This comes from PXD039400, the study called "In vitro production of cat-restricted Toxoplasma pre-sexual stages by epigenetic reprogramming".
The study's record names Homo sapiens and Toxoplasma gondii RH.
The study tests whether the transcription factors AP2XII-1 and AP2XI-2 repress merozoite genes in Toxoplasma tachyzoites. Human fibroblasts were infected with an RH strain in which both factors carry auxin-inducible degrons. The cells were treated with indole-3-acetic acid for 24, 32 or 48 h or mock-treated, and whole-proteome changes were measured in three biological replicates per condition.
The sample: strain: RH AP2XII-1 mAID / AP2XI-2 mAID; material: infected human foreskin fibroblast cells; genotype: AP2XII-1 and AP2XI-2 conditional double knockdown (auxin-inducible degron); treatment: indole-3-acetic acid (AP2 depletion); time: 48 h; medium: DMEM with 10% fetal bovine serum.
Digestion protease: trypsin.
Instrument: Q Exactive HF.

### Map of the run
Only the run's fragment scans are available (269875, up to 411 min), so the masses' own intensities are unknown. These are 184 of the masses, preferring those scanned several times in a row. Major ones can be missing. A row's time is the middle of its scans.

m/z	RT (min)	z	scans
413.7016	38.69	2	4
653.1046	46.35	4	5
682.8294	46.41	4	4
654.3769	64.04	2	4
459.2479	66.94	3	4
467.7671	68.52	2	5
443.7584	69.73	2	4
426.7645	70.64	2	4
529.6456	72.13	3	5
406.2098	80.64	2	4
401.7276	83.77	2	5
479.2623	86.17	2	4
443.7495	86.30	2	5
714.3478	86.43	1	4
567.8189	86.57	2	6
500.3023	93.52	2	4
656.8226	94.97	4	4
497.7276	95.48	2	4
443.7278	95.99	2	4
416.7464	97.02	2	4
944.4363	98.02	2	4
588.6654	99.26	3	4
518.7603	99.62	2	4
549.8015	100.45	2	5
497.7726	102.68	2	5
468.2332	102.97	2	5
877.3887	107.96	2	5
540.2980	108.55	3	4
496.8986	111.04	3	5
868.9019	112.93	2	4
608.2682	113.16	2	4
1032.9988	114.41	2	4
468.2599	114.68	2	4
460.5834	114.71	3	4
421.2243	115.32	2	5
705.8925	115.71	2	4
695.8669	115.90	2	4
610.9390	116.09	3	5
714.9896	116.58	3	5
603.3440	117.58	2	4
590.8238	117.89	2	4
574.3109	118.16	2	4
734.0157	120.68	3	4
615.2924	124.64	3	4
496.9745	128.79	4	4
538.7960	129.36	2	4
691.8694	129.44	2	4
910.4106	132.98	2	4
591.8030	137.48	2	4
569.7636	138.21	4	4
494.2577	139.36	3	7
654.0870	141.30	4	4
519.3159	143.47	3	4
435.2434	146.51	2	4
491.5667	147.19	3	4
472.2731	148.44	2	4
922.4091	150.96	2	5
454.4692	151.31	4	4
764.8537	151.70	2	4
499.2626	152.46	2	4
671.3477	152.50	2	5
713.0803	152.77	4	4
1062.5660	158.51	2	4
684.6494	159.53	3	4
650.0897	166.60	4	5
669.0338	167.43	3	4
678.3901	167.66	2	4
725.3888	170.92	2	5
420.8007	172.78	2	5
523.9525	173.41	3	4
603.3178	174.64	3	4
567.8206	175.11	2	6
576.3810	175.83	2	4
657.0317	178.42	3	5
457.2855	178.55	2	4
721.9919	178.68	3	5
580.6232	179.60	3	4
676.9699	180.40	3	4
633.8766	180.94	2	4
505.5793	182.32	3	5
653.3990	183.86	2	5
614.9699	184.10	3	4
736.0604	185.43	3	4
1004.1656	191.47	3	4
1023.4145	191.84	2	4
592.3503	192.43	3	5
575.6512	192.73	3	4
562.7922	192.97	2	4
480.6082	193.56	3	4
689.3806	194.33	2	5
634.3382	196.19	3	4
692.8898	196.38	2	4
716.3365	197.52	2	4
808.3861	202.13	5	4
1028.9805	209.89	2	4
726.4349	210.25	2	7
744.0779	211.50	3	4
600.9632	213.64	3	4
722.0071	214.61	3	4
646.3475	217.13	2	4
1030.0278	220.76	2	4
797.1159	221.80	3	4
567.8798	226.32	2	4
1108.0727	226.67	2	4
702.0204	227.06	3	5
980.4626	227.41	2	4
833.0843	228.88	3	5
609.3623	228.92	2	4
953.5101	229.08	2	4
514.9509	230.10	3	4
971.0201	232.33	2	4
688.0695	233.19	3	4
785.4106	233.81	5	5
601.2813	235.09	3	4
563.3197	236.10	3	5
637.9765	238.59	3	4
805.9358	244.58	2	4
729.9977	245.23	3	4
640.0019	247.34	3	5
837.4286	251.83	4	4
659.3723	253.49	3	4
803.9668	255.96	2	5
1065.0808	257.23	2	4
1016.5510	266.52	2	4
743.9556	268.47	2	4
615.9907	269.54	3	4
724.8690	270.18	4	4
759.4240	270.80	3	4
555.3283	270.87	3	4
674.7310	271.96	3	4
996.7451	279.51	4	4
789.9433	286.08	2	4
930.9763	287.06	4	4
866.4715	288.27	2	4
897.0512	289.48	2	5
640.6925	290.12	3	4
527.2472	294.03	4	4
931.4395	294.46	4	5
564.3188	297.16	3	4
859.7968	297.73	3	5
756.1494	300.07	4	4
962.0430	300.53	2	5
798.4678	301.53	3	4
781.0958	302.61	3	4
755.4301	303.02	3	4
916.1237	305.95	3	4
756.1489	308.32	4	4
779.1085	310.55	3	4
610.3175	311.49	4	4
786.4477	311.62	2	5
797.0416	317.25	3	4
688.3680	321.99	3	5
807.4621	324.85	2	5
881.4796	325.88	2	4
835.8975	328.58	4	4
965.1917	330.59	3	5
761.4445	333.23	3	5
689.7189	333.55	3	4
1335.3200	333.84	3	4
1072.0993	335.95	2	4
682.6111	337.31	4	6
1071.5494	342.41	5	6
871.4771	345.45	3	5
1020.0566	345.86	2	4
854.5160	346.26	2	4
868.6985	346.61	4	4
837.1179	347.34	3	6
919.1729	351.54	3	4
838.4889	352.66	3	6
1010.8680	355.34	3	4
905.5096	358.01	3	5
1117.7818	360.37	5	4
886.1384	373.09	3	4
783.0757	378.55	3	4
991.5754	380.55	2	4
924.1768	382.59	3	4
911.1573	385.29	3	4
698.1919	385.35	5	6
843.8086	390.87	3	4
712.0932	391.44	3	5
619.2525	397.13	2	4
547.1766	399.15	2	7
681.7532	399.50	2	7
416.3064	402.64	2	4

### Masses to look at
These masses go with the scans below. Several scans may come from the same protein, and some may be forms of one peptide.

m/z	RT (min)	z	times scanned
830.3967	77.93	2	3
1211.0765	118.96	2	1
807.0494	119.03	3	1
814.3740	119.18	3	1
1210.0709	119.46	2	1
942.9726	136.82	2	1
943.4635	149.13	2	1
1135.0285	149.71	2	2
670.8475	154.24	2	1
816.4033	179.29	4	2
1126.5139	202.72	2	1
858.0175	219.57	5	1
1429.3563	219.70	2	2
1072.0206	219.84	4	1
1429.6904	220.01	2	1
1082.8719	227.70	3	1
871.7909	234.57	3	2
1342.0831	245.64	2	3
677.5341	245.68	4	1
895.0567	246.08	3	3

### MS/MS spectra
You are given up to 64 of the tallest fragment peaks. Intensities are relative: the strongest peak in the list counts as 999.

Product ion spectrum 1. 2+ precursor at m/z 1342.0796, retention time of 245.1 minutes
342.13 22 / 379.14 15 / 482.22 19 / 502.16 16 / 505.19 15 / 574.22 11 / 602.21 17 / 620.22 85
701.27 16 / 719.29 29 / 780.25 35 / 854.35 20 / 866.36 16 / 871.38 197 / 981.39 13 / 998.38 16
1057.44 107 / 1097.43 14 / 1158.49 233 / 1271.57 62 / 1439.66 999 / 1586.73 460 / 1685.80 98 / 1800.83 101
Leading candidate: FAC(cam)PEDYDVFPAITGEPYEFC(cam)R - 90%
Source protein: SAG-related sequence SRS48Q (TGRH88_038610, A0A7J6K071, Toxoplasma gondii)
Peaks accounted for:
342.13  internal-PED
379.14  b3
482.22  y3
502.16  internal-C(cam)PED
505.19  internal-PEDY
620.22  internal-PEDYD
719.29  internal-PEDYDV
854.35  y6-NH3
871.38  y6
1057.44  y8
1097.43  b9
1158.49  y9
1271.57  y10
1439.66  y12
1586.73  y13
1685.80  y14
1800.83  y15

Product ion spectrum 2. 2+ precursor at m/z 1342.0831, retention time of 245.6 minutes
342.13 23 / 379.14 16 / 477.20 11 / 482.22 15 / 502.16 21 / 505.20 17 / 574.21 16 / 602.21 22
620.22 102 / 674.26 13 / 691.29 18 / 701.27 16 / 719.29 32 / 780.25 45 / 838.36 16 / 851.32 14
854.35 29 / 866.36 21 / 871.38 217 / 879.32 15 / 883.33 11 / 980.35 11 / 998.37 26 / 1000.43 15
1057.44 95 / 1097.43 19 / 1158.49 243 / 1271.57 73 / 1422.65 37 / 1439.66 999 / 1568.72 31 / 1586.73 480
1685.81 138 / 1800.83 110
The same precursor as scan 1. The peaks in common include that scan's y6, y8, y9, y10, y12, y13, y14 and y15.
Leading candidate: FAC(cam)PEDYDVFPAITGEPYEFC(cam)R - 99%
Source protein: SAG-related sequence SRS48Q (TGRH88_038610, A0A7J6K071, Toxoplasma gondii)
Peaks accounted for:
342.13  internal-PED
379.14  b3
482.22  y3
502.16  internal-C(cam)PED
505.20  internal-PEDY
620.22  internal-PEDYD
719.29  internal-PEDYDV
854.35  y6-NH3
871.38  y6
883.33  b7
980.35  b8-H2O
1000.43  y7
1057.44  y8
1097.43  b9
1158.49  y9
1271.57  y10
1422.65  y12-NH3
1439.66  y12
1568.72  y13-H2O
1586.73  y13
1685.81  y14
1800.83  y15

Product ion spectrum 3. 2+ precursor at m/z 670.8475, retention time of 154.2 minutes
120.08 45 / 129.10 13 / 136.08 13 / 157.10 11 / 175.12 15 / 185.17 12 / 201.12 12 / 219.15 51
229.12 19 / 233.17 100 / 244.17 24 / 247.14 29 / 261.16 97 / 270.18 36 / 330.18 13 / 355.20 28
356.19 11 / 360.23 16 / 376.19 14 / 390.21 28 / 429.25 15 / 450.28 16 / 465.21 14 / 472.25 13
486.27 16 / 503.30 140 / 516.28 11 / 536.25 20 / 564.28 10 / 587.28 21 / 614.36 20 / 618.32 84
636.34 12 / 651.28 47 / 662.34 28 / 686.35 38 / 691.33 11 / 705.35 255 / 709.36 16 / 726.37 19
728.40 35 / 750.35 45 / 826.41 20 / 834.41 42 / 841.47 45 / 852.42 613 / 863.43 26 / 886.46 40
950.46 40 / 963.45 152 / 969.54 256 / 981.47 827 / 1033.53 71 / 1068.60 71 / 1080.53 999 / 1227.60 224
Leading candidate: IFVEFSDLSGAR - 99%
Source protein: RNA recognition motif-containing protein (BN1205_046590, B9PUI6, Toxoplasma gondii)
Peaks accounted for:
120.08  imm. F
175.12  y1
201.12  internal-LS
219.15  internal-FV-CO
229.12  internal-VE
233.17  a2
247.14  internal-FV
261.16  b2
360.23  b3
376.19  internal-FVE
390.21  y4
503.30  y5
618.32  y6
636.34  b5
662.34  precursor-NH3^2+
705.35  y7
834.41  y8-H2O
852.42  y8
963.45  y9-H2O
981.47  y9
1080.53  y10
1227.60  y11
Probable co-eluting peptide: GVLVGALNQLEPK (2+, m/z 669.39): b2 157.10, y2 244.17, b3 270.18, y6 728.40, y9 969.54, y10 1068.60

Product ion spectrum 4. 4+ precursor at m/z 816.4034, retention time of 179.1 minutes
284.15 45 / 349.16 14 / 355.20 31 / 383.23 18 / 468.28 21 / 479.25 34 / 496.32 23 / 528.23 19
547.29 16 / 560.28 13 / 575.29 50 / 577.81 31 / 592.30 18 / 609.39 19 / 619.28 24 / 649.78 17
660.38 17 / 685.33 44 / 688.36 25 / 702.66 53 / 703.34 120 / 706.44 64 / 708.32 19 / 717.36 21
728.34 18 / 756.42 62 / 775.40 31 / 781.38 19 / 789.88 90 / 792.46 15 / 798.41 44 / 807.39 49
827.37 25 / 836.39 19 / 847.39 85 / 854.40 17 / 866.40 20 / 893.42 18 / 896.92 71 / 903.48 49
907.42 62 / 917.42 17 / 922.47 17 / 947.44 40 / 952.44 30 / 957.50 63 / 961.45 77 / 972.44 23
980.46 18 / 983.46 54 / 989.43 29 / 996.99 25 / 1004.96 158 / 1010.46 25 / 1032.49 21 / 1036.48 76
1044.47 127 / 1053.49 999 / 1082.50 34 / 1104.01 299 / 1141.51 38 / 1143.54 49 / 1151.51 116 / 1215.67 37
Leading candidate: SPVVLLSNM(ox)VTPSEVDGELKDEVREEC(cam)SK - 99%
Source protein: RNA recognition motif-containing protein (BN1205_046590, B9PUI6, Toxoplasma gondii)
Peaks accounted for:
383.23  b4
496.32  b5
528.23  internal-PSEVD
609.39  b6
702.66  y18^3+
789.88  y13^2+
792.46  b8-H2O
847.39  y14^2+
896.92  y15^2+
907.42  y7
952.44  y16-H2O^2+
957.50  b9
961.45  y16^2+
1004.96  y17^2+
1036.48  y8
1044.47  y18-H2O^2+
1053.49  y18^2+
1104.01  y19^2+
1151.51  y9

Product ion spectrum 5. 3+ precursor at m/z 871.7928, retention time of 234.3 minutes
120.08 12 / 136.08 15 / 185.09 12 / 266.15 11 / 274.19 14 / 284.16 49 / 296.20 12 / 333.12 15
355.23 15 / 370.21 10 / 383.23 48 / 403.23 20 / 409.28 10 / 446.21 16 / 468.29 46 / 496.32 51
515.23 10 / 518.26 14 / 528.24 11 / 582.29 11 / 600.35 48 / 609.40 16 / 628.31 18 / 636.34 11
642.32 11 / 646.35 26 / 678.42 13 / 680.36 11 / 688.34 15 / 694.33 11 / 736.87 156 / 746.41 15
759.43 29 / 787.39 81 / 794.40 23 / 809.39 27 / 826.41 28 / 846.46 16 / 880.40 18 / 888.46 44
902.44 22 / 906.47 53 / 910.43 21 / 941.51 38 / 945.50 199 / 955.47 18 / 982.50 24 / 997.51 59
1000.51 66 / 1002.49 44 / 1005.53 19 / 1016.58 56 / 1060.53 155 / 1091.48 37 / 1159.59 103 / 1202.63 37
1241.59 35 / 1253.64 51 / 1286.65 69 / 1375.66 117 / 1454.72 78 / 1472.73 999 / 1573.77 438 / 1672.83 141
Against scan 4, the neutral mass is about 649.23 Da lighter. Shared peaks include scan 4's b4, b5 and b6.
Leading candidate: SPVVLLSNMVTPSEVDGELKDEVR - 99%
Source protein: RNA recognition motif-containing protein (BN1205_046590, B9PUI6, Toxoplasma gondii)
Peaks accounted for:
185.09  b2
266.15  b3-H2O
274.19  y2
284.16  b3
296.20  internal-PVV
333.12  internal-SNM
355.23  a4
383.23  b4
403.23  y3
409.28  internal-PVVL
446.21  internal-LSNM
496.32  b5
518.26  y4
609.40  b6
646.35  y5
678.42  b7-H2O
688.34  y12^2+
736.87  y13^2+
759.43  y6
787.39  y14^2+
902.44  y16^2+
941.51  b9
945.50  y8
1060.53  y9
1159.59  y10
1375.66  y12
1454.72  y13-H2O
1472.73  y13
1573.77  y14
1672.83  y15

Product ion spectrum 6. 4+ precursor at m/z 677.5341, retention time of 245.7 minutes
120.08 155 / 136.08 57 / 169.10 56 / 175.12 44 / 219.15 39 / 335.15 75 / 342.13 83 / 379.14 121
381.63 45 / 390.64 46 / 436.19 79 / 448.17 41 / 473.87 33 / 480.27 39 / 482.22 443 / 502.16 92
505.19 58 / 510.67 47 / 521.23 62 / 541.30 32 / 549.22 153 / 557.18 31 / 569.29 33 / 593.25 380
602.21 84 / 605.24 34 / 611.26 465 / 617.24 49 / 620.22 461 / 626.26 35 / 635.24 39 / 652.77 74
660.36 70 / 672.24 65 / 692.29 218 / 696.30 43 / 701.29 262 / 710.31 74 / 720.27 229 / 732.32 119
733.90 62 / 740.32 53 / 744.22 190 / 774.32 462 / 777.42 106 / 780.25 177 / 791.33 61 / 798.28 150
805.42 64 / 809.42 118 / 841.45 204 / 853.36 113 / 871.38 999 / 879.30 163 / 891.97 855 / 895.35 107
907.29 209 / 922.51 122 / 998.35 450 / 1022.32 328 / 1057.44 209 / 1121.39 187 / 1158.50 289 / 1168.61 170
Against scan 2, the neutral mass is about 23.96 Da heavier. Recurring here: scan 2's b3, y3, y6, y8 and y9. Moved by the same mass: scan 2's b7 to 907.29, b9 to 1121.39.
Leading candidate: FAC(cam)PEDYDVFPAITGEPYEFC(cam)R with an aluminium ion in place of three protons (+23.958 Da); the site is not settled - 90%
Source protein: SAG-related sequence SRS48Q (TGRH88_038610, A0A7J6K071, Toxoplasma gondii)
Peaks accounted for:
120.08  imm. F
136.08  imm. Y
169.10  internal-PA
175.12  y1
335.15  y2
379.14  b3
436.19  y6^2+
482.22  y3
569.29  internal-PAITGE
593.25  y4-H2O
605.24  b5
611.26  y4
744.22  b6
774.32  y5
853.36  y6-H2O
871.38  y6
879.30  a7
907.29  b7
1022.32  b8
1057.44  y8
1121.39  b9
1158.50  y9

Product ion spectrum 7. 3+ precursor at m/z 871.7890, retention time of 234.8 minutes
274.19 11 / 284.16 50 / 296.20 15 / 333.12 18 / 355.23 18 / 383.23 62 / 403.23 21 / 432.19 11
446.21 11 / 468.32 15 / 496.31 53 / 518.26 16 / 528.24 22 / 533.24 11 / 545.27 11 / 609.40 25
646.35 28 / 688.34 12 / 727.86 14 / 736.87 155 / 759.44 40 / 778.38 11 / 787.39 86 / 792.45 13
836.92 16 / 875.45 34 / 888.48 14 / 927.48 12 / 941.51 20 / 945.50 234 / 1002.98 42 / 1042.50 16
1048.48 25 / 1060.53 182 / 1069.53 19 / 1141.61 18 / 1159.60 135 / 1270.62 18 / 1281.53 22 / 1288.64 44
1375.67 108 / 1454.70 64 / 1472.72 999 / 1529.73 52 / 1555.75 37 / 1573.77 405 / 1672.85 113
Same precursor as scan 5. The peaks in common include scan 5's y10, y12, y12^2+, y13, y13^2+, y14, y14^2+ and y15.
Leading candidate: SPVVLLSNMVTPSEVDGELKDEVR - 99%
Source protein: RNA recognition motif-containing protein (BN1205_046590, B9PUI6, Toxoplasma gondii)
Peaks accounted for:
274.19  y2
284.16  b3
296.20  internal-PVV
333.12  internal-SNM
355.23  a4
383.23  b4
403.23  y3
432.19  internal-SNMV
446.21  internal-LSNM
468.32  a5
496.31  b5
518.26  y4
609.40  b6
646.35  y5
688.34  y12^2+
727.86  y13-H2O^2+
736.87  y13^2+
759.44  y6
778.38  y14-H2O^2+
787.39  y14^2+
836.92  y15^2+
888.48  y7
927.48  y8-H2O
941.51  b9
945.50  y8
1002.98  y18^2+
1060.53  y9
1159.60  y10
1270.62  y11-H2O
1288.64  y11
1375.67  y12
1454.70  y13-H2O
1472.72  y13
1573.77  y14
1672.85  y15

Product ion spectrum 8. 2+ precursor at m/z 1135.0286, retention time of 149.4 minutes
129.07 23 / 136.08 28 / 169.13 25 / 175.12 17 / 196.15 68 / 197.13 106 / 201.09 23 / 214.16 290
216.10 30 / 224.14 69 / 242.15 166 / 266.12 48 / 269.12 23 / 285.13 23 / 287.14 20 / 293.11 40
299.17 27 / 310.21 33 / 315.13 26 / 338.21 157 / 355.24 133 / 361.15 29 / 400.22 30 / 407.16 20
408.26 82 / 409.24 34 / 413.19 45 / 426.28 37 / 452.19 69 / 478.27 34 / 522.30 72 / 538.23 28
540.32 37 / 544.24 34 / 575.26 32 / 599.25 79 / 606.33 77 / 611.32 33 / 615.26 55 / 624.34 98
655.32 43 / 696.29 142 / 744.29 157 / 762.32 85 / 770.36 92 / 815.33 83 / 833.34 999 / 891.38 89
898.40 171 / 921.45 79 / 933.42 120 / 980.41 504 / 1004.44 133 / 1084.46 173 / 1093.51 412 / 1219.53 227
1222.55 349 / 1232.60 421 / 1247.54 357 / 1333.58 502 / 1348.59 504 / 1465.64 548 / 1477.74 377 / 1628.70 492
Leading candidate: QIIANTYDQELFHQGEYEA - 99%
Source protein: RNA recognition motif-containing protein (BN1205_046590, B9PUI6, Toxoplasma gondii)
Peaks accounted for:
136.08  imm. Y
201.09  y2-H2O
214.16  a2
216.10  internal-NT
224.14  b2-H2O
242.15  b2
266.12  internal-HQ
269.12  internal-ANT-H2O
285.13  internal-FH
287.14  internal-ANT
293.11  internal-EY
299.17  internal-IAN
315.13  internal-QGE
338.21  b3-NH3
355.24  b3
400.22  internal-IANT
407.16  internal-YDQ
408.26  b4-H2O
409.24  b4-NH3
426.28  b4
452.19  internal-HQGE
522.30  b5-H2O
540.32  b5
624.34  b6-NH3
696.29  y6
815.33  y7-H2O
833.34  y7
980.41  y8
1093.51  y9
1222.55  y10
1333.58  y11-NH3
1465.64  y12
1628.70  y13

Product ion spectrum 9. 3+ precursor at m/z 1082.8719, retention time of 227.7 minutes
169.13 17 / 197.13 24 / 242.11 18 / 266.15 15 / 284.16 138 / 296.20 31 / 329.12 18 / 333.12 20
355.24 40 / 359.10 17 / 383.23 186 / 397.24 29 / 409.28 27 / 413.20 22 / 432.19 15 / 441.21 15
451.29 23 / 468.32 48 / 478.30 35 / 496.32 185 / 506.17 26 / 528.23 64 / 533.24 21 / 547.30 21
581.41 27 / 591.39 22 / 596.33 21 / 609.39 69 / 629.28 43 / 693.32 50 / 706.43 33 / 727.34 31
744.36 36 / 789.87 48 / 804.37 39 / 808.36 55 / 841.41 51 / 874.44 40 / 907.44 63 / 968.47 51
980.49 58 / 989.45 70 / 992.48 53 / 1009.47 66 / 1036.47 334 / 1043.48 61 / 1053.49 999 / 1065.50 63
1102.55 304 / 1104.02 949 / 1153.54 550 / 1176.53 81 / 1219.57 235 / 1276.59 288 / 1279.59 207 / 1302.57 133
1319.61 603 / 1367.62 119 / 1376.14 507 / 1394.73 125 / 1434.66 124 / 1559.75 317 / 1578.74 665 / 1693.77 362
Relative to scan 4, this peptide measures about 15.99 Da lighter. The peaks in common include scan 4's b4, b5, b6, y7, y8, y13^2+, y18^2+ and y19^2+.
Leading candidate: SPVVLLSNMVTPSEVDGELKDEVREEC(cam)SK - 90%
Source protein: RNA recognition motif-containing protein (BN1205_046590, B9PUI6, Toxoplasma gondii)
Peaks accounted for:
169.13  internal-PV-CO
197.13  internal-PV
266.15  b3-H2O
284.16  b3
296.20  internal-PVV
333.12  internal-SNM
355.24  a4
383.23  b4
409.28  internal-PVVL
413.20  internal-PSEV
432.19  internal-SNMV
468.32  a5
478.30  b5-H2O
496.32  b5
581.41  a6
591.39  b6-H2O
609.39  b6
789.87  y13^2+
808.36  y6
907.44  y7
1036.47  y8
1053.49  y18^2+
1104.02  y19^2+
1153.54  y20^2+
1279.59  y10
1319.61  y23^2+
1367.62  y24-NH3^2+
1376.14  y24^2+
1578.74  y13
1693.77  y14

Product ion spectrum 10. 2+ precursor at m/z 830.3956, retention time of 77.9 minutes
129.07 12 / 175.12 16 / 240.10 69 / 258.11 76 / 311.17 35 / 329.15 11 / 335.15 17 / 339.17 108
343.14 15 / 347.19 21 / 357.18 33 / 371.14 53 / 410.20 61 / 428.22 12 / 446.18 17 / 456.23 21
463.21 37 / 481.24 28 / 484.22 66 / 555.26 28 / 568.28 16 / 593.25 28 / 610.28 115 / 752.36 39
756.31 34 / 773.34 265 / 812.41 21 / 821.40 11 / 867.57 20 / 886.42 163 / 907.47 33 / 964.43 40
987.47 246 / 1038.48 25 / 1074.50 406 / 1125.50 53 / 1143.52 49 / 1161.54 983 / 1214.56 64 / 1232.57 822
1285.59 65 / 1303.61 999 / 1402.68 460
Leading candidate: EQVAASSTLYFQC(cam)R - 99%
Source protein: SAG-related sequence SRS48Q (TGRH88_038610, A0A7J6K071, Toxoplasma gondii)
Peaks accounted for:
175.12  y1
240.10  b2-H2O
258.11  b2
335.15  y2
339.17  b3-H2O
357.18  b3
410.20  b4-H2O
446.18  y3-NH3
463.21  y3
481.24  b5-H2O
568.28  b6-H2O
593.25  y4-NH3
610.28  y4
756.31  y5-NH3
773.34  y5
886.42  y6
987.47  y7
1074.50  y8
1143.52  y9-H2O
1161.54  y9
1214.56  y10-H2O
1232.57  y10
1303.61  y11
1402.68  y12

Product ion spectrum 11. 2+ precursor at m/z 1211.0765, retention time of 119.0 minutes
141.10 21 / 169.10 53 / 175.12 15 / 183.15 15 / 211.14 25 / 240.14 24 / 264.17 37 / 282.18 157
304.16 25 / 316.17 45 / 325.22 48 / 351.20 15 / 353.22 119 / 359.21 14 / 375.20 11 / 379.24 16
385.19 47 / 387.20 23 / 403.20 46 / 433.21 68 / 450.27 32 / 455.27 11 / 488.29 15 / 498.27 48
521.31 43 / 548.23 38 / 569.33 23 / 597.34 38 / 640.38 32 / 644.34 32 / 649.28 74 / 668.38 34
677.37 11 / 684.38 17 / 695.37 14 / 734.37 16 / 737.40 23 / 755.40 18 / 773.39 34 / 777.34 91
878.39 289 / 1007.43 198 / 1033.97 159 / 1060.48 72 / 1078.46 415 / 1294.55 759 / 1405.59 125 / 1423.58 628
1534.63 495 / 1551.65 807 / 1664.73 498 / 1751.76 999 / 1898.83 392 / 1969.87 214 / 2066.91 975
Leading candidate: APLAPAFSIQESEAETQTDEER isolated at M+2 - 99%
Source protein: SAG-related sequence SRS48Q (TGRH88_038610, A0A7J6K071, Toxoplasma gondii)
Peaks accounted for:
141.10  a2
169.10  b2
175.12  y1
183.15  internal-PL-CO
211.14  internal-PL
240.14  internal-APA
264.17  b3-H2O
282.18  b3
304.16  y2
316.17  internal-PAF
325.22  a4
353.22  b4
379.24  internal-PLAP
387.20  internal-APAF
403.20  internal-PAFS
433.21  y3
450.27  b5
521.31  b6
548.23  y4
597.34  internal-PLAPAF
640.38  a7
644.34  internal-PAFSIQ
649.28  y5
668.38  b7
737.40  b8-H2O
755.40  b8
777.34  y6
878.39  y7
1007.43  y8
1033.97  y18^2+
1060.48  y19-H2O^2+
1078.46  y9
1294.55  y11
1423.58  y12
1534.63  y13-NH3
1551.65  y13
1664.73  y14
1751.76  y15
1898.83  y16
1969.87  y17
2066.91  y18

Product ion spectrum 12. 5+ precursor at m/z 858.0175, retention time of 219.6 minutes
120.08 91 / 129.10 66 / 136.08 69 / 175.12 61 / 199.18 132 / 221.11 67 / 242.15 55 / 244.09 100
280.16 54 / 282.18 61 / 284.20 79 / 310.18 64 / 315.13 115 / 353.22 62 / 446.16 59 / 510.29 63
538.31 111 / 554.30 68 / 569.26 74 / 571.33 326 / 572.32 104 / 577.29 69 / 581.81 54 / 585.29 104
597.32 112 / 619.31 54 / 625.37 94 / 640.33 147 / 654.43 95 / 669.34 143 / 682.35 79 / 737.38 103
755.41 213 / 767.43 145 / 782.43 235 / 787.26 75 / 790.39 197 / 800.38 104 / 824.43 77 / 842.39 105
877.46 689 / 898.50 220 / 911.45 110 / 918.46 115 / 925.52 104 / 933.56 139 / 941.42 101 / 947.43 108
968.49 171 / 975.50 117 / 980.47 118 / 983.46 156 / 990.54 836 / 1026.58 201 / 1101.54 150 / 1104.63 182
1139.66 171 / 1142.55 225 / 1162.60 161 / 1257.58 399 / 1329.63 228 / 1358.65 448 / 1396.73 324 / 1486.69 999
Leading candidate: APLAPAFSIQESEAETQTDEERNYNLLEENQGLSTVYK isolated at M+1 - 45%
Source protein: SAG-related sequence SRS48Q (TGRH88_038610, A0A7J6K071, Toxoplasma gondii), if the peptide is right
Peaks accounted for:
120.08  imm. F
129.10  y1-H2O
136.08  imm. Y
282.18  b3
310.18  y2
353.22  b4
510.29  y4
597.32  y5
755.41  b8
767.43  y7

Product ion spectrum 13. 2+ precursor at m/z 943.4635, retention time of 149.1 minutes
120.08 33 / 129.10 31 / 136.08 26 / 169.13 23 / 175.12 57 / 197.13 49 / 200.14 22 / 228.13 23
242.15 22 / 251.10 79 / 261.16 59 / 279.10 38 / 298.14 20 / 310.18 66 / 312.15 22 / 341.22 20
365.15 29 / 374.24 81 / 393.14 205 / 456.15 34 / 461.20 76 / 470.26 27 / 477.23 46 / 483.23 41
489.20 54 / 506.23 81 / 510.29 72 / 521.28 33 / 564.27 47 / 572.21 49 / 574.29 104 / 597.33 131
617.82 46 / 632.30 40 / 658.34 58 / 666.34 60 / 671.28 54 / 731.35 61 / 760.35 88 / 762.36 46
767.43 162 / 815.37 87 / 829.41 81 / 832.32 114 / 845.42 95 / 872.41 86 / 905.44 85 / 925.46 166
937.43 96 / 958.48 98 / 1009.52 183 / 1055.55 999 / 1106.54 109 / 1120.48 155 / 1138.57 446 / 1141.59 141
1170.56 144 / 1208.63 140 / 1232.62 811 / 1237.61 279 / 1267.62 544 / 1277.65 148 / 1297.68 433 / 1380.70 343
Leading candidate: N(deam)YNLLEENQGLSTVYK - 90% or NYN(deam)LLEENQGLSTVYK - 5%
Source protein: SAG-related sequence SRS48Q (TGRH88_038610, A0A7J6K071, Toxoplasma gondii)
Peaks accounted for (best match):
129.10  y1-H2O
136.08  imm. Y
251.10  a2
279.10  b2
310.18  y2
341.22  internal-NLL
365.15  a3
393.14  b3
470.26  internal-NLLE
489.20  b4-NH3
506.23  b4
510.29  y4
597.33  y5
767.43  y7
1009.52  y9
1138.57  y10
1267.62  y11
1380.70  y12

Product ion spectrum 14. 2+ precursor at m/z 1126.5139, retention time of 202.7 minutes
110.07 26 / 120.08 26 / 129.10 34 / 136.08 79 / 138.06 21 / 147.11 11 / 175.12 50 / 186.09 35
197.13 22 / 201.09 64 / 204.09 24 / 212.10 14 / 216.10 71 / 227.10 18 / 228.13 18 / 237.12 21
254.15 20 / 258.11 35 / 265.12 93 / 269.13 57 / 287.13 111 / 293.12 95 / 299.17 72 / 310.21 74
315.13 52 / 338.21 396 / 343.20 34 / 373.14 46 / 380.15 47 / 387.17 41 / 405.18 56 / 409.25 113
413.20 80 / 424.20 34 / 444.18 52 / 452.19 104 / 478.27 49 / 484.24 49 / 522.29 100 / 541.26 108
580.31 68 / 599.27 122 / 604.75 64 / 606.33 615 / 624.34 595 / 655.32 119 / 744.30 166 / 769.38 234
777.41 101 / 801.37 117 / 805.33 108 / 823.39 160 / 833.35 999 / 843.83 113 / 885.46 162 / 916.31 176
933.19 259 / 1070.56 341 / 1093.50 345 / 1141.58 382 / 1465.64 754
Against scan 8, the neutral mass is about 17.03 Da lighter. Recurring here: scan 8's y7, y9 and y12. Shifted by that mass: that scan's b3 to 338.21, b4 to 409.25.
Leading candidate: (pyro)-QIIANTYDQELFHQGEYEA - 90%
Source protein: RNA recognition motif-containing protein (BN1205_046590, B9PUI6, Toxoplasma gondii)
Peaks accounted for:
110.07  imm. H
120.08  imm. F
136.08  imm. Y
186.09  internal-AN
197.13  a2
201.09  y2-H2O
216.10  internal-NT
237.12  internal-TY-CO
258.11  internal-QE
265.12  internal-TY
269.13  internal-ANT-H2O
287.13  internal-ANT
293.12  internal-EY
299.17  internal-IAN
310.21  a3
315.13  internal-QGE
338.21  b3
373.14  internal-DQE
409.25  b4
413.20  internal-FHQ
452.19  internal-HQGE
606.33  b6-H2O
624.34  b6
833.35  y7
1093.50  y9
1465.64  y12

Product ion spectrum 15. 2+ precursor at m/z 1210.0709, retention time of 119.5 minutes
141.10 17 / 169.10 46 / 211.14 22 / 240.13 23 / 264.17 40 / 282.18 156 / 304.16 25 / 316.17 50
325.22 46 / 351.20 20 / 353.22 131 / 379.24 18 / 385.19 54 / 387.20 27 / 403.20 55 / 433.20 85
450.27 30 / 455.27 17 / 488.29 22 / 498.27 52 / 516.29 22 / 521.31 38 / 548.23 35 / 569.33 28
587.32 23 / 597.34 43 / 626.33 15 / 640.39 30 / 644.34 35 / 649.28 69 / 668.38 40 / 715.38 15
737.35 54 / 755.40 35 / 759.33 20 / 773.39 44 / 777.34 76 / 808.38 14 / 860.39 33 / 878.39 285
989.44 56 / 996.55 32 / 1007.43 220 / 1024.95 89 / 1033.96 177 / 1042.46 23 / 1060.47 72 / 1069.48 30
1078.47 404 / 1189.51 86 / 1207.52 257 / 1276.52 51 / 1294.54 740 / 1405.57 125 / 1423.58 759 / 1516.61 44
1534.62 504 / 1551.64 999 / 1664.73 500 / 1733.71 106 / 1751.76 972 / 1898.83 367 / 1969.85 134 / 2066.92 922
Leading candidate: APLAPAFSIQESEAETQTDEER - 99%
Source protein: SAG-related sequence SRS48Q (TGRH88_038610, A0A7J6K071, Toxoplasma gondii)
Peaks accounted for:
141.10  a2
169.10  b2
211.14  internal-PL
240.13  internal-APA
264.17  b3-H2O
282.18  b3
304.16  y2
316.17  internal-PAF
325.22  a4
353.22  b4
379.24  internal-PLAP
387.20  internal-APAF
403.20  internal-PAFS
433.20  y3
450.27  b5
516.29  internal-PAFSI
521.31  b6
548.23  y4
597.34  internal-PLAPAF
640.39  a7
644.34  internal-PAFSIQ
649.28  y5
668.38  b7
759.33  y6-H2O
777.34  y6
878.39  y7
996.55  b10
1007.43  y8
1024.95  y18-H2O^2+
1033.96  y18^2+
1069.48  y19^2+
1078.47  y9
1207.52  y10
1276.52  y11-H2O
1294.54  y11
1405.57  y12-H2O
1423.58  y12
1534.62  y13-NH3
1551.64  y13
1664.73  y14
1751.76  y15
1898.83  y16
1969.85  y17
2066.92  y18

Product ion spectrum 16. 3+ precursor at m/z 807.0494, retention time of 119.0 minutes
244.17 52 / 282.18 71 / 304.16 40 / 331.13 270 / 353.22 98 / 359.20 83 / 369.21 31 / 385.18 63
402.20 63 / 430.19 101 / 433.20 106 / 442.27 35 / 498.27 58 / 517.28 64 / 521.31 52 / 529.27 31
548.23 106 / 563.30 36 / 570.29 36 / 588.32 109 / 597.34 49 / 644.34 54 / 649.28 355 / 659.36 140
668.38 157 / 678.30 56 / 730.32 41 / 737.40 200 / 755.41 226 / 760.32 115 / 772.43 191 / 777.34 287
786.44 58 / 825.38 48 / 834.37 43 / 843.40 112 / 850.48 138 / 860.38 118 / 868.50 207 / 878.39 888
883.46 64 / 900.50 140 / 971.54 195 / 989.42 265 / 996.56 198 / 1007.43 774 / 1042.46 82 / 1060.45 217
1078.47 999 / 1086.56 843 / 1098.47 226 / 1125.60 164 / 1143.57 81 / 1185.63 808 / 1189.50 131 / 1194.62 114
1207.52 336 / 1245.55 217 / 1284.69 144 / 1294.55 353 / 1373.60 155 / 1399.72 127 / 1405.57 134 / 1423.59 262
Same neutral mass as scan 15, at another charge and at about the same time. Recurring here: that scan's y5, y6, y7, y8, y9, y10, y11 and y12.
Leading candidate: APLAPAFSIQESEAETQTDEER - 99%
Source protein: SAG-related sequence SRS48Q (TGRH88_038610, A0A7J6K071, Toxoplasma gondii)
Peaks accounted for:
282.18  b3
304.16  y2
353.22  b4
433.20  y3
521.31  b6
548.23  y4
597.34  internal-PLAPAF
649.28  y5
668.38  b7
737.40  b8-H2O
755.41  b8
760.32  y6-NH3
777.34  y6
850.48  b9-H2O
860.38  y7-H2O
868.50  b9
878.39  y7
989.42  y8-H2O
996.56  b10
1007.43  y8
1060.45  y9-H2O
1078.47  y9
1125.60  b11
1189.50  y10-H2O
1194.62  b12-H2O
1207.52  y10
1294.55  y11
1405.57  y12-H2O
1423.59  y12
Probable co-eluting peptide: TNDVVDAQLAAC(cam)LPK (2+, m/z 807.91): y2 244.17, b3 331.13, b4 430.19, y4 517.28, y5 588.32, y6 659.36, y8 900.50, y9 971.54, y10 1086.56, y11 1185.63, y12 1284.69, y13 1399.72

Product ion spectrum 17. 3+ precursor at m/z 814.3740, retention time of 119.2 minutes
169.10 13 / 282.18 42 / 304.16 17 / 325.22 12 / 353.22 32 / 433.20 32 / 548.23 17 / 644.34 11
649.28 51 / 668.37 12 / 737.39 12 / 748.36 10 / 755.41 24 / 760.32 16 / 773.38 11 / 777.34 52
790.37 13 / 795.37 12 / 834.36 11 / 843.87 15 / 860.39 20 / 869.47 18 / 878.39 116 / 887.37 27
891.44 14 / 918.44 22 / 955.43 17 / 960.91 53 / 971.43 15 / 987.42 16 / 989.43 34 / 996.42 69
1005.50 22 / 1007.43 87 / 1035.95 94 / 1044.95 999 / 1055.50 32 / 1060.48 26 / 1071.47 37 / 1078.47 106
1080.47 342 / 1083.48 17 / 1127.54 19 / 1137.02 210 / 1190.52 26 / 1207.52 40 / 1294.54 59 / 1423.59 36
Compared with scan 15, this peptide measures about 21.97 Da heavier. The peaks in common include that scan's y4, y5, y6, y7, y8, y9, y10 and y11. Moved by the same mass, divided by the ion's charge: scan 15's y18^2+ to 1044.95, y19^2+ to 1080.47.
Leading candidate: APLAPAFSIQESEAETQTDEER with a sodium ion in place of a proton (+21.982 Da); the site is not settled - 90%
Source protein: SAG-related sequence SRS48Q (TGRH88_038610, A0A7J6K071, Toxoplasma gondii)
Peaks accounted for:
169.10  b2
282.18  b3
304.16  y2
325.22  a4
353.22  b4
433.20  y3
548.23  y4
644.34  internal-PAFSIQ
649.28  y5
668.37  b7
737.39  b8-H2O
755.41  b8
760.32  y6-NH3
777.34  y6
878.39  y7
887.37  y15^2+
960.91  y16^2+
987.42  y17-H2O^2+
989.43  y8-H2O
996.42  y17^2+
1007.43  y8
1035.95  y18-H2O^2+
1044.95  y18^2+
1071.47  y19-H2O^2+
1078.47  y9
1080.47  y19^2+
1137.02  y20^2+
1207.52  y10
1294.54  y11

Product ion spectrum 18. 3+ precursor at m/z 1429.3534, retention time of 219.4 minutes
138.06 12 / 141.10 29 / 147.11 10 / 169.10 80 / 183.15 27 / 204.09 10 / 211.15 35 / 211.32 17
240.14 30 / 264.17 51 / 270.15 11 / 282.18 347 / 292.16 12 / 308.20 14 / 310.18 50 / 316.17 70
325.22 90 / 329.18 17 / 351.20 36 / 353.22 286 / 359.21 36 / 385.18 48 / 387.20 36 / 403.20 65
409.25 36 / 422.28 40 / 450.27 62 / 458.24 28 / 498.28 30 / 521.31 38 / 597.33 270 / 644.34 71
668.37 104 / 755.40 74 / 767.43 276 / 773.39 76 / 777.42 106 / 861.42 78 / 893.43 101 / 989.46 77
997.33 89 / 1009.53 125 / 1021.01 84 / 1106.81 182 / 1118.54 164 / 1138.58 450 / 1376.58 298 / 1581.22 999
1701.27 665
Leading candidate: APLAPAFSIQESEAETQTDEERNYN(deam)LLEENQGLSTVYK - 35% or APLAPAFSIQESEAETQTDEERN(deam)YNLLEENQGLSTVYK - 35% or APLAPAFSIQESEAETQ(deam)TDEERNYNLLEENQGLSTVYK - 10% or APLAPAFSIQESEAETQTDEERNYNLLEENQGLSTVYK isolated at M+1 - 10%
Source protein: SAG-related sequence SRS48Q (TGRH88_038610, A0A7J6K071, Toxoplasma gondii)
Peaks accounted for (best match):
141.10  a2
147.11  y1
169.10  b2
183.15  internal-PL-CO
211.15  internal-PL
240.14  internal-APA
264.17  b3-H2O
282.18  b3
292.16  y2-H2O
310.18  y2
316.17  internal-PAF
325.22  a4
353.22  b4
387.20  internal-APAF
403.20  internal-PAFS
409.25  y3
422.28  a5
450.27  b5
521.31  b6
597.33  y5
668.37  b7
755.40  b8
767.43  y7
1009.53  y9
1138.58  y10
1581.22  y27^2+
1701.27  y29-NH3^2+

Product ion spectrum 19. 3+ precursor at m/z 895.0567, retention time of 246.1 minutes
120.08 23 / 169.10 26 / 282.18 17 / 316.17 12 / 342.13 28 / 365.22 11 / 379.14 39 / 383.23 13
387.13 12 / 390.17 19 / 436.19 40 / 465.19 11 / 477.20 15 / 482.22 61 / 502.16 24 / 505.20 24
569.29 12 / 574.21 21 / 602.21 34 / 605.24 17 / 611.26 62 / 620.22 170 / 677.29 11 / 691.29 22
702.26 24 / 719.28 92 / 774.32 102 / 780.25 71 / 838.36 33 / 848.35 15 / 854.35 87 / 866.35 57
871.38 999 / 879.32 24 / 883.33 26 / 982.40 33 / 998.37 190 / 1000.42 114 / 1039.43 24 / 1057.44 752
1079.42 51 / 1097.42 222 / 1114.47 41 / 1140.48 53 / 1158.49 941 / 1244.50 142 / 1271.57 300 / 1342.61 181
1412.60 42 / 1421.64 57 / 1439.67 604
The same neutral mass as scan 2, in a different charge state and at about the same time. Shared peaks include scan 2's b9, y3, y6, y7, y8, y9, y10 and y12.
Leading candidate: FAC(cam)PEDYDVFPAITGEPYEFC(cam)R - 99%
Source protein: SAG-related sequence SRS48Q (TGRH88_038610, A0A7J6K071, Toxoplasma gondii)
Peaks accounted for:
120.08  imm. F
169.10  internal-PA
282.18  internal-PAI
316.17  internal-FPA
342.13  internal-PED
379.14  b3
383.23  internal-PAIT
387.13  internal-C(cam)PE
390.17  internal-EPY
436.19  y6^2+
465.19  y3-NH3
482.22  y3
502.16  internal-C(cam)PED
505.20  internal-PEDY
569.29  internal-PAITGE
605.24  b5
611.26  y4
620.22  internal-PEDYD
774.32  y5
854.35  y6-NH3
871.38  y6
883.33  b7
982.40  y7-H2O
998.37  b8
1000.42  y7
1039.43  y8-H2O
1057.44  y8
1079.42  b9-H2O
1097.42  b9
1140.48  y9-H2O
1158.49  y9
1244.50  b10
1271.57  y10
1342.61  y11
1421.64  y12-H2O
1439.67  y12

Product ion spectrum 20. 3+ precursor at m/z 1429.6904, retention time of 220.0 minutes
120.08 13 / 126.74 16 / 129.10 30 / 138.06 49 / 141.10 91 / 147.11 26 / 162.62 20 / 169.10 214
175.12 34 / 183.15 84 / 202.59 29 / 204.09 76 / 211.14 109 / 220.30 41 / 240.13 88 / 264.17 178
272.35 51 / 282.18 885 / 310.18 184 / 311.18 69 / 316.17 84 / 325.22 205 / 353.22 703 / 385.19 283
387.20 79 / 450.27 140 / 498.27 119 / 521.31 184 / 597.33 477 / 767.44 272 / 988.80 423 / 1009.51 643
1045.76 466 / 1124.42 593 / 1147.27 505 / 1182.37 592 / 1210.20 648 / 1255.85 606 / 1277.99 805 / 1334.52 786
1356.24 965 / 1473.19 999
Leading candidate: APLAPAFSIQESEAETQTDEERNYN(deam)LLEENQGLSTVYK isolated at M+1 - 25% or APLAPAFSIQESEAETQTDEERN(deam)YNLLEENQGLSTVYK isolated at M+1 - 25% or APLAPAFSIQESEAETQTDEERNYNLLEEN(deam)QGLSTVYK isolated at M+1 - 15% or APLAPAFSIQESEAETQTDEERNYNLLEENQGLSTVYK isolated at M+2 - 5%
Source protein: SAG-related sequence SRS48Q (TGRH88_038610, A0A7J6K071, Toxoplasma gondii), if the peptide is right
Peaks accounted for (best match):
120.08  imm. F
129.10  y1-H2O
141.10  a2
147.11  y1
169.10  b2
240.13  internal-APA
264.17  b3-H2O
282.18  b3
310.18  y2
316.17  internal-PAF
325.22  a4
353.22  b4
450.27  b5
521.31  b6
597.33  y5
767.44  y7
1473.19  y25^2+

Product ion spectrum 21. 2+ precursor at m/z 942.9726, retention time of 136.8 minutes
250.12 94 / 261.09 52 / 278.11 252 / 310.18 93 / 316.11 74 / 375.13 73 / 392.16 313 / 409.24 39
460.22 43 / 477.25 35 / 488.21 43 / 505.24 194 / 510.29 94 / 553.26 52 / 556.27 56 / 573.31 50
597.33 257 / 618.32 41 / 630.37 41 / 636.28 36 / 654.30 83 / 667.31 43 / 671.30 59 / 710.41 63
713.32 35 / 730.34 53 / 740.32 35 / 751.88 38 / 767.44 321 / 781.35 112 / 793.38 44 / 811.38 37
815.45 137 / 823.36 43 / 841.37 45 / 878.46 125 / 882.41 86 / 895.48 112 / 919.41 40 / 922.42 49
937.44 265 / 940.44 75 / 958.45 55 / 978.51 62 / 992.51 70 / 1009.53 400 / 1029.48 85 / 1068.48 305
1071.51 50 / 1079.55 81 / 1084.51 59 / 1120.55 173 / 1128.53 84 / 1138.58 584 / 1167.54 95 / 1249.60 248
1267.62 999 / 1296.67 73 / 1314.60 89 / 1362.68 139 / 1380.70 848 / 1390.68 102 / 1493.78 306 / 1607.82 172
Relative to scan 13, the neutral mass is about 0.98 Da lighter. The peaks in common include scan 13's y2, y4, y5, y7, y9, y10, y11 and y12. Moved by the same mass: scan 13's b2 to 278.11, b3 to 392.16, b4 to 505.24.
Leading candidate: NYNLLEENQGLSTVYK - 99%
Source protein: SAG-related sequence SRS48Q (TGRH88_038610, A0A7J6K071, Toxoplasma gondii)
Peaks accounted for:
250.12  a2
261.09  b2-NH3
278.11  b2
310.18  y2
375.13  b3-NH3
392.16  b3
409.24  y3
477.25  a4
488.21  b4-NH3
505.24  b4
510.29  y4
597.33  y5
618.32  b5
710.41  y6
730.34  b6-NH3
767.44  y7
878.46  y8-NH3
992.51  y9-NH3
1009.53  y9
1138.58  y10
1249.60  y11-H2O
1267.62  y11
1380.70  y12
1493.78  y13
1607.82  y14
Probable co-eluting peptide: KVIMSAPPKDDTPMFVMGVNNDQYK (3+, m/z 942.46): y4 553.26, b6 630.37, y5 667.31, y6 781.35, y8 937.44, y9 1068.48, y10 1167.54

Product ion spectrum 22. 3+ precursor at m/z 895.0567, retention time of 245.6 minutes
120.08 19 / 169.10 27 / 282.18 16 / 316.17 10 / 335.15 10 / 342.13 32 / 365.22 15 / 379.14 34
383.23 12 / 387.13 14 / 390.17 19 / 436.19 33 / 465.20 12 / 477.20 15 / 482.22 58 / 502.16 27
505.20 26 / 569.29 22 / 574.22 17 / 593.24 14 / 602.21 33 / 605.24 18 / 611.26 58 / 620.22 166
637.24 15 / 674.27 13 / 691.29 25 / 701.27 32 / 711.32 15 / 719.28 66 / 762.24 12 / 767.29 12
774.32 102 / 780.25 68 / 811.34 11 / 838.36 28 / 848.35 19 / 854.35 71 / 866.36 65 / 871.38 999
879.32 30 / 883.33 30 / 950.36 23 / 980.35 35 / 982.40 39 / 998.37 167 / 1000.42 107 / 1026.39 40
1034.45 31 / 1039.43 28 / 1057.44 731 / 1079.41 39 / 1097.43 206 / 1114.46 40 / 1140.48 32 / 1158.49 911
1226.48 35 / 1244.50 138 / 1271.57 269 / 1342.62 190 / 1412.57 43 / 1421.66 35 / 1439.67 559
Same precursor as scan 19. Shared peaks include scan 19's y6, y6^2+, y7, y8, y9, y10, y11 and y12.
Leading candidate: FAC(cam)PEDYDVFPAITGEPYEFC(cam)R - 99%
Source protein: SAG-related sequence SRS48Q (TGRH88_038610, A0A7J6K071, Toxoplasma gondii)
Peaks accounted for:
120.08  imm. F
169.10  internal-PA
282.18  internal-PAI
316.17  internal-FPA
335.15  y2
342.13  internal-PED
379.14  b3
383.23  internal-PAIT
387.13  internal-C(cam)PE
390.17  internal-EPY
436.19  y6^2+
465.20  y3-NH3
482.22  y3
502.16  internal-C(cam)PED
505.20  internal-PEDY
569.29  internal-PAITGE
605.24  b5
611.26  y4
620.22  internal-PEDYD
711.32  y12-H2O^2+
774.32  y5
854.35  y6-NH3
871.38  y6
883.33  b7
980.35  b8-H2O
982.40  y7-H2O
998.37  b8
1000.42  y7
1039.43  y8-H2O
1057.44  y8
1079.41  b9-H2O
1097.43  b9
1140.48  y9-H2O
1158.49  y9
1226.48  b10-H2O
1244.50  b10
1271.57  y10
1342.62  y11
1412.57  b12
1421.66  y12-H2O
1439.67  y12

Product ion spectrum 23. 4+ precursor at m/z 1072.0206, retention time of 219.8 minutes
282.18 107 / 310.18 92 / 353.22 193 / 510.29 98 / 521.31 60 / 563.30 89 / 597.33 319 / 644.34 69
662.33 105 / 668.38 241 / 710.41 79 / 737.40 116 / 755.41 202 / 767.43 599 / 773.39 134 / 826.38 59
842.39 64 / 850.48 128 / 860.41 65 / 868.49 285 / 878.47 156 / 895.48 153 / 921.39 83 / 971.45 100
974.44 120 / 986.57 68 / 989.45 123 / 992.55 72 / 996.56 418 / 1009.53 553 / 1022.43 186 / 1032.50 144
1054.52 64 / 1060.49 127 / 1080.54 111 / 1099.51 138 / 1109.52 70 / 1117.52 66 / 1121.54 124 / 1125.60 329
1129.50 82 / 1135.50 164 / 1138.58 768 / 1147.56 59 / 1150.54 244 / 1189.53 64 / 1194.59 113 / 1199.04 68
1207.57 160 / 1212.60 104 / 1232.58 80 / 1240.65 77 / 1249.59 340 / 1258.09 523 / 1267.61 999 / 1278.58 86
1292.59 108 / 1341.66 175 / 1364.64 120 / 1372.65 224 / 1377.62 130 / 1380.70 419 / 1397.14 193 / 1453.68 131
Relative to scan 15, this peptide measures about 1865.93 Da heavier. Shared peaks include that scan's b3, b4, b6, b7 and b10.
Leading candidate: APLAPAFSIQESEAETQTDEERNYNLLEENQGLSTVYK - 99%
Source protein: SAG-related sequence SRS48Q (TGRH88_038610, A0A7J6K071, Toxoplasma gondii)
Peaks accounted for:
282.18  b3
310.18  y2
353.22  b4
510.29  y4
521.31  b6
597.33  y5
644.34  internal-PAFSIQ
668.38  b7
710.41  y6
737.40  b8-H2O
755.41  b8
767.43  y7
850.48  b9-H2O
868.49  b9
878.47  y8-NH3
895.48  y8
996.56  b10
1009.53  y9
1121.54  y10-NH3
1125.60  b11
1138.58  y10
1194.59  b12-H2O
1207.57  y20^2+
1249.59  y11-H2O
1258.09  b23^2+
1267.61  y11
1341.66  b13
1372.65  y23^2+
1380.70  y12

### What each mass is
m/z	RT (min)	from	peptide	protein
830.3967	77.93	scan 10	EQVAASSTLYFQC(cam)R	SAG-related sequence SRS48Q (A0A7J6K071)
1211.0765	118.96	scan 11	APLAPAFSIQESEAETQTDEER isolated at M+2	SAG-related sequence SRS48Q (A0A7J6K071)
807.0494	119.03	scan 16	APLAPAFSIQESEAETQTDEER	SAG-related sequence SRS48Q (A0A7J6K071)
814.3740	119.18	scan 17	APLAPAFSIQESEAETQTDEER plus a sodium ion in place of a proton (+21.982 Da), site not determined	SAG-related sequence SRS48Q (A0A7J6K071)
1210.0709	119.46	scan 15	APLAPAFSIQESEAETQTDEER	SAG-related sequence SRS48Q (A0A7J6K071)
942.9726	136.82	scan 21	NYNLLEENQGLSTVYK	SAG-related sequence SRS48Q (A0A7J6K071)
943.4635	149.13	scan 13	N(deam)YNLLEENQGLSTVYK (site uncertain)	SAG-related sequence SRS48Q (A0A7J6K071)
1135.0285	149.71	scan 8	QIIANTYDQELFHQGEYEA	RNA recognition motif-containing protein (B9PUI6)
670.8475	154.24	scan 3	IFVEFSDLSGAR	RNA recognition motif-containing protein (B9PUI6)
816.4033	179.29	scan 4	SPVVLLSNM(ox)VTPSEVDGELKDEVREEC(cam)SK	RNA recognition motif-containing protein (B9PUI6)
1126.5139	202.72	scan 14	(pyro)-QIIANTYDQELFHQGEYEA	RNA recognition motif-containing protein (B9PUI6)
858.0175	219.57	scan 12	APLAPAFSIQESEAETQTDEERNYNLLEENQGLSTVYK isolated at M+1 (only a guess)	SAG-related sequence SRS48Q (A0A7J6K071), if the peptide is right
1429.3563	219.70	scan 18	APLAPAFSIQESEAETQTDEERNYN(deam)LLEENQGLSTVYK (uncertain)	SAG-related sequence SRS48Q (A0A7J6K071)
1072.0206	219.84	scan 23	APLAPAFSIQESEAETQTDEERNYNLLEENQGLSTVYK	SAG-related sequence SRS48Q (A0A7J6K071)
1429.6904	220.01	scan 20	APLAPAFSIQESEAETQTDEERNYN(deam)LLEENQGLSTVYK isolated at M+1 (only a guess)	SAG-related sequence SRS48Q (A0A7J6K071), if the peptide is right
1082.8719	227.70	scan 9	SPVVLLSNMVTPSEVDGELKDEVREEC(cam)SK	RNA recognition motif-containing protein (B9PUI6)
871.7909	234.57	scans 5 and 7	SPVVLLSNMVTPSEVDGELKDEVR	RNA recognition motif-containing protein (B9PUI6)
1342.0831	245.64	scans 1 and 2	FAC(cam)PEDYDVFPAITGEPYEFC(cam)R	SAG-related sequence SRS48Q (A0A7J6K071)
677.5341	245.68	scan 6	FAC(cam)PEDYDVFPAITGEPYEFC(cam)R with an aluminium ion in place of three protons (+23.958 Da) (unlocalised)	SAG-related sequence SRS48Q (A0A7J6K071)
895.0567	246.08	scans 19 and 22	FAC(cam)PEDYDVFPAITGEPYEFC(cam)R	SAG-related sequence SRS48Q (A0A7J6K071)

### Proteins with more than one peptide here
- Scans 1, 2, 6, 10, 11, 13, 15, 16, 17, 18, 19, 21, 22 and 23: 5 peptides of SAG-related sequence SRS48Q (TGRH88_038610, A0A7J6K071, Toxoplasma gondii). These scans cover residues 68-89, 97-134 and 139-152 of its 370 residues. Scans 12 and 20 may belong here too.
- Scans 3, 4, 5, 7, 8, 9 and 14: 4 peptides of RNA recognition motif-containing protein (BN1205_046590, B9PUI6, Toxoplasma gondii). These scans cover residues 442-470, 488-499 and 514-532 of its 532 residues.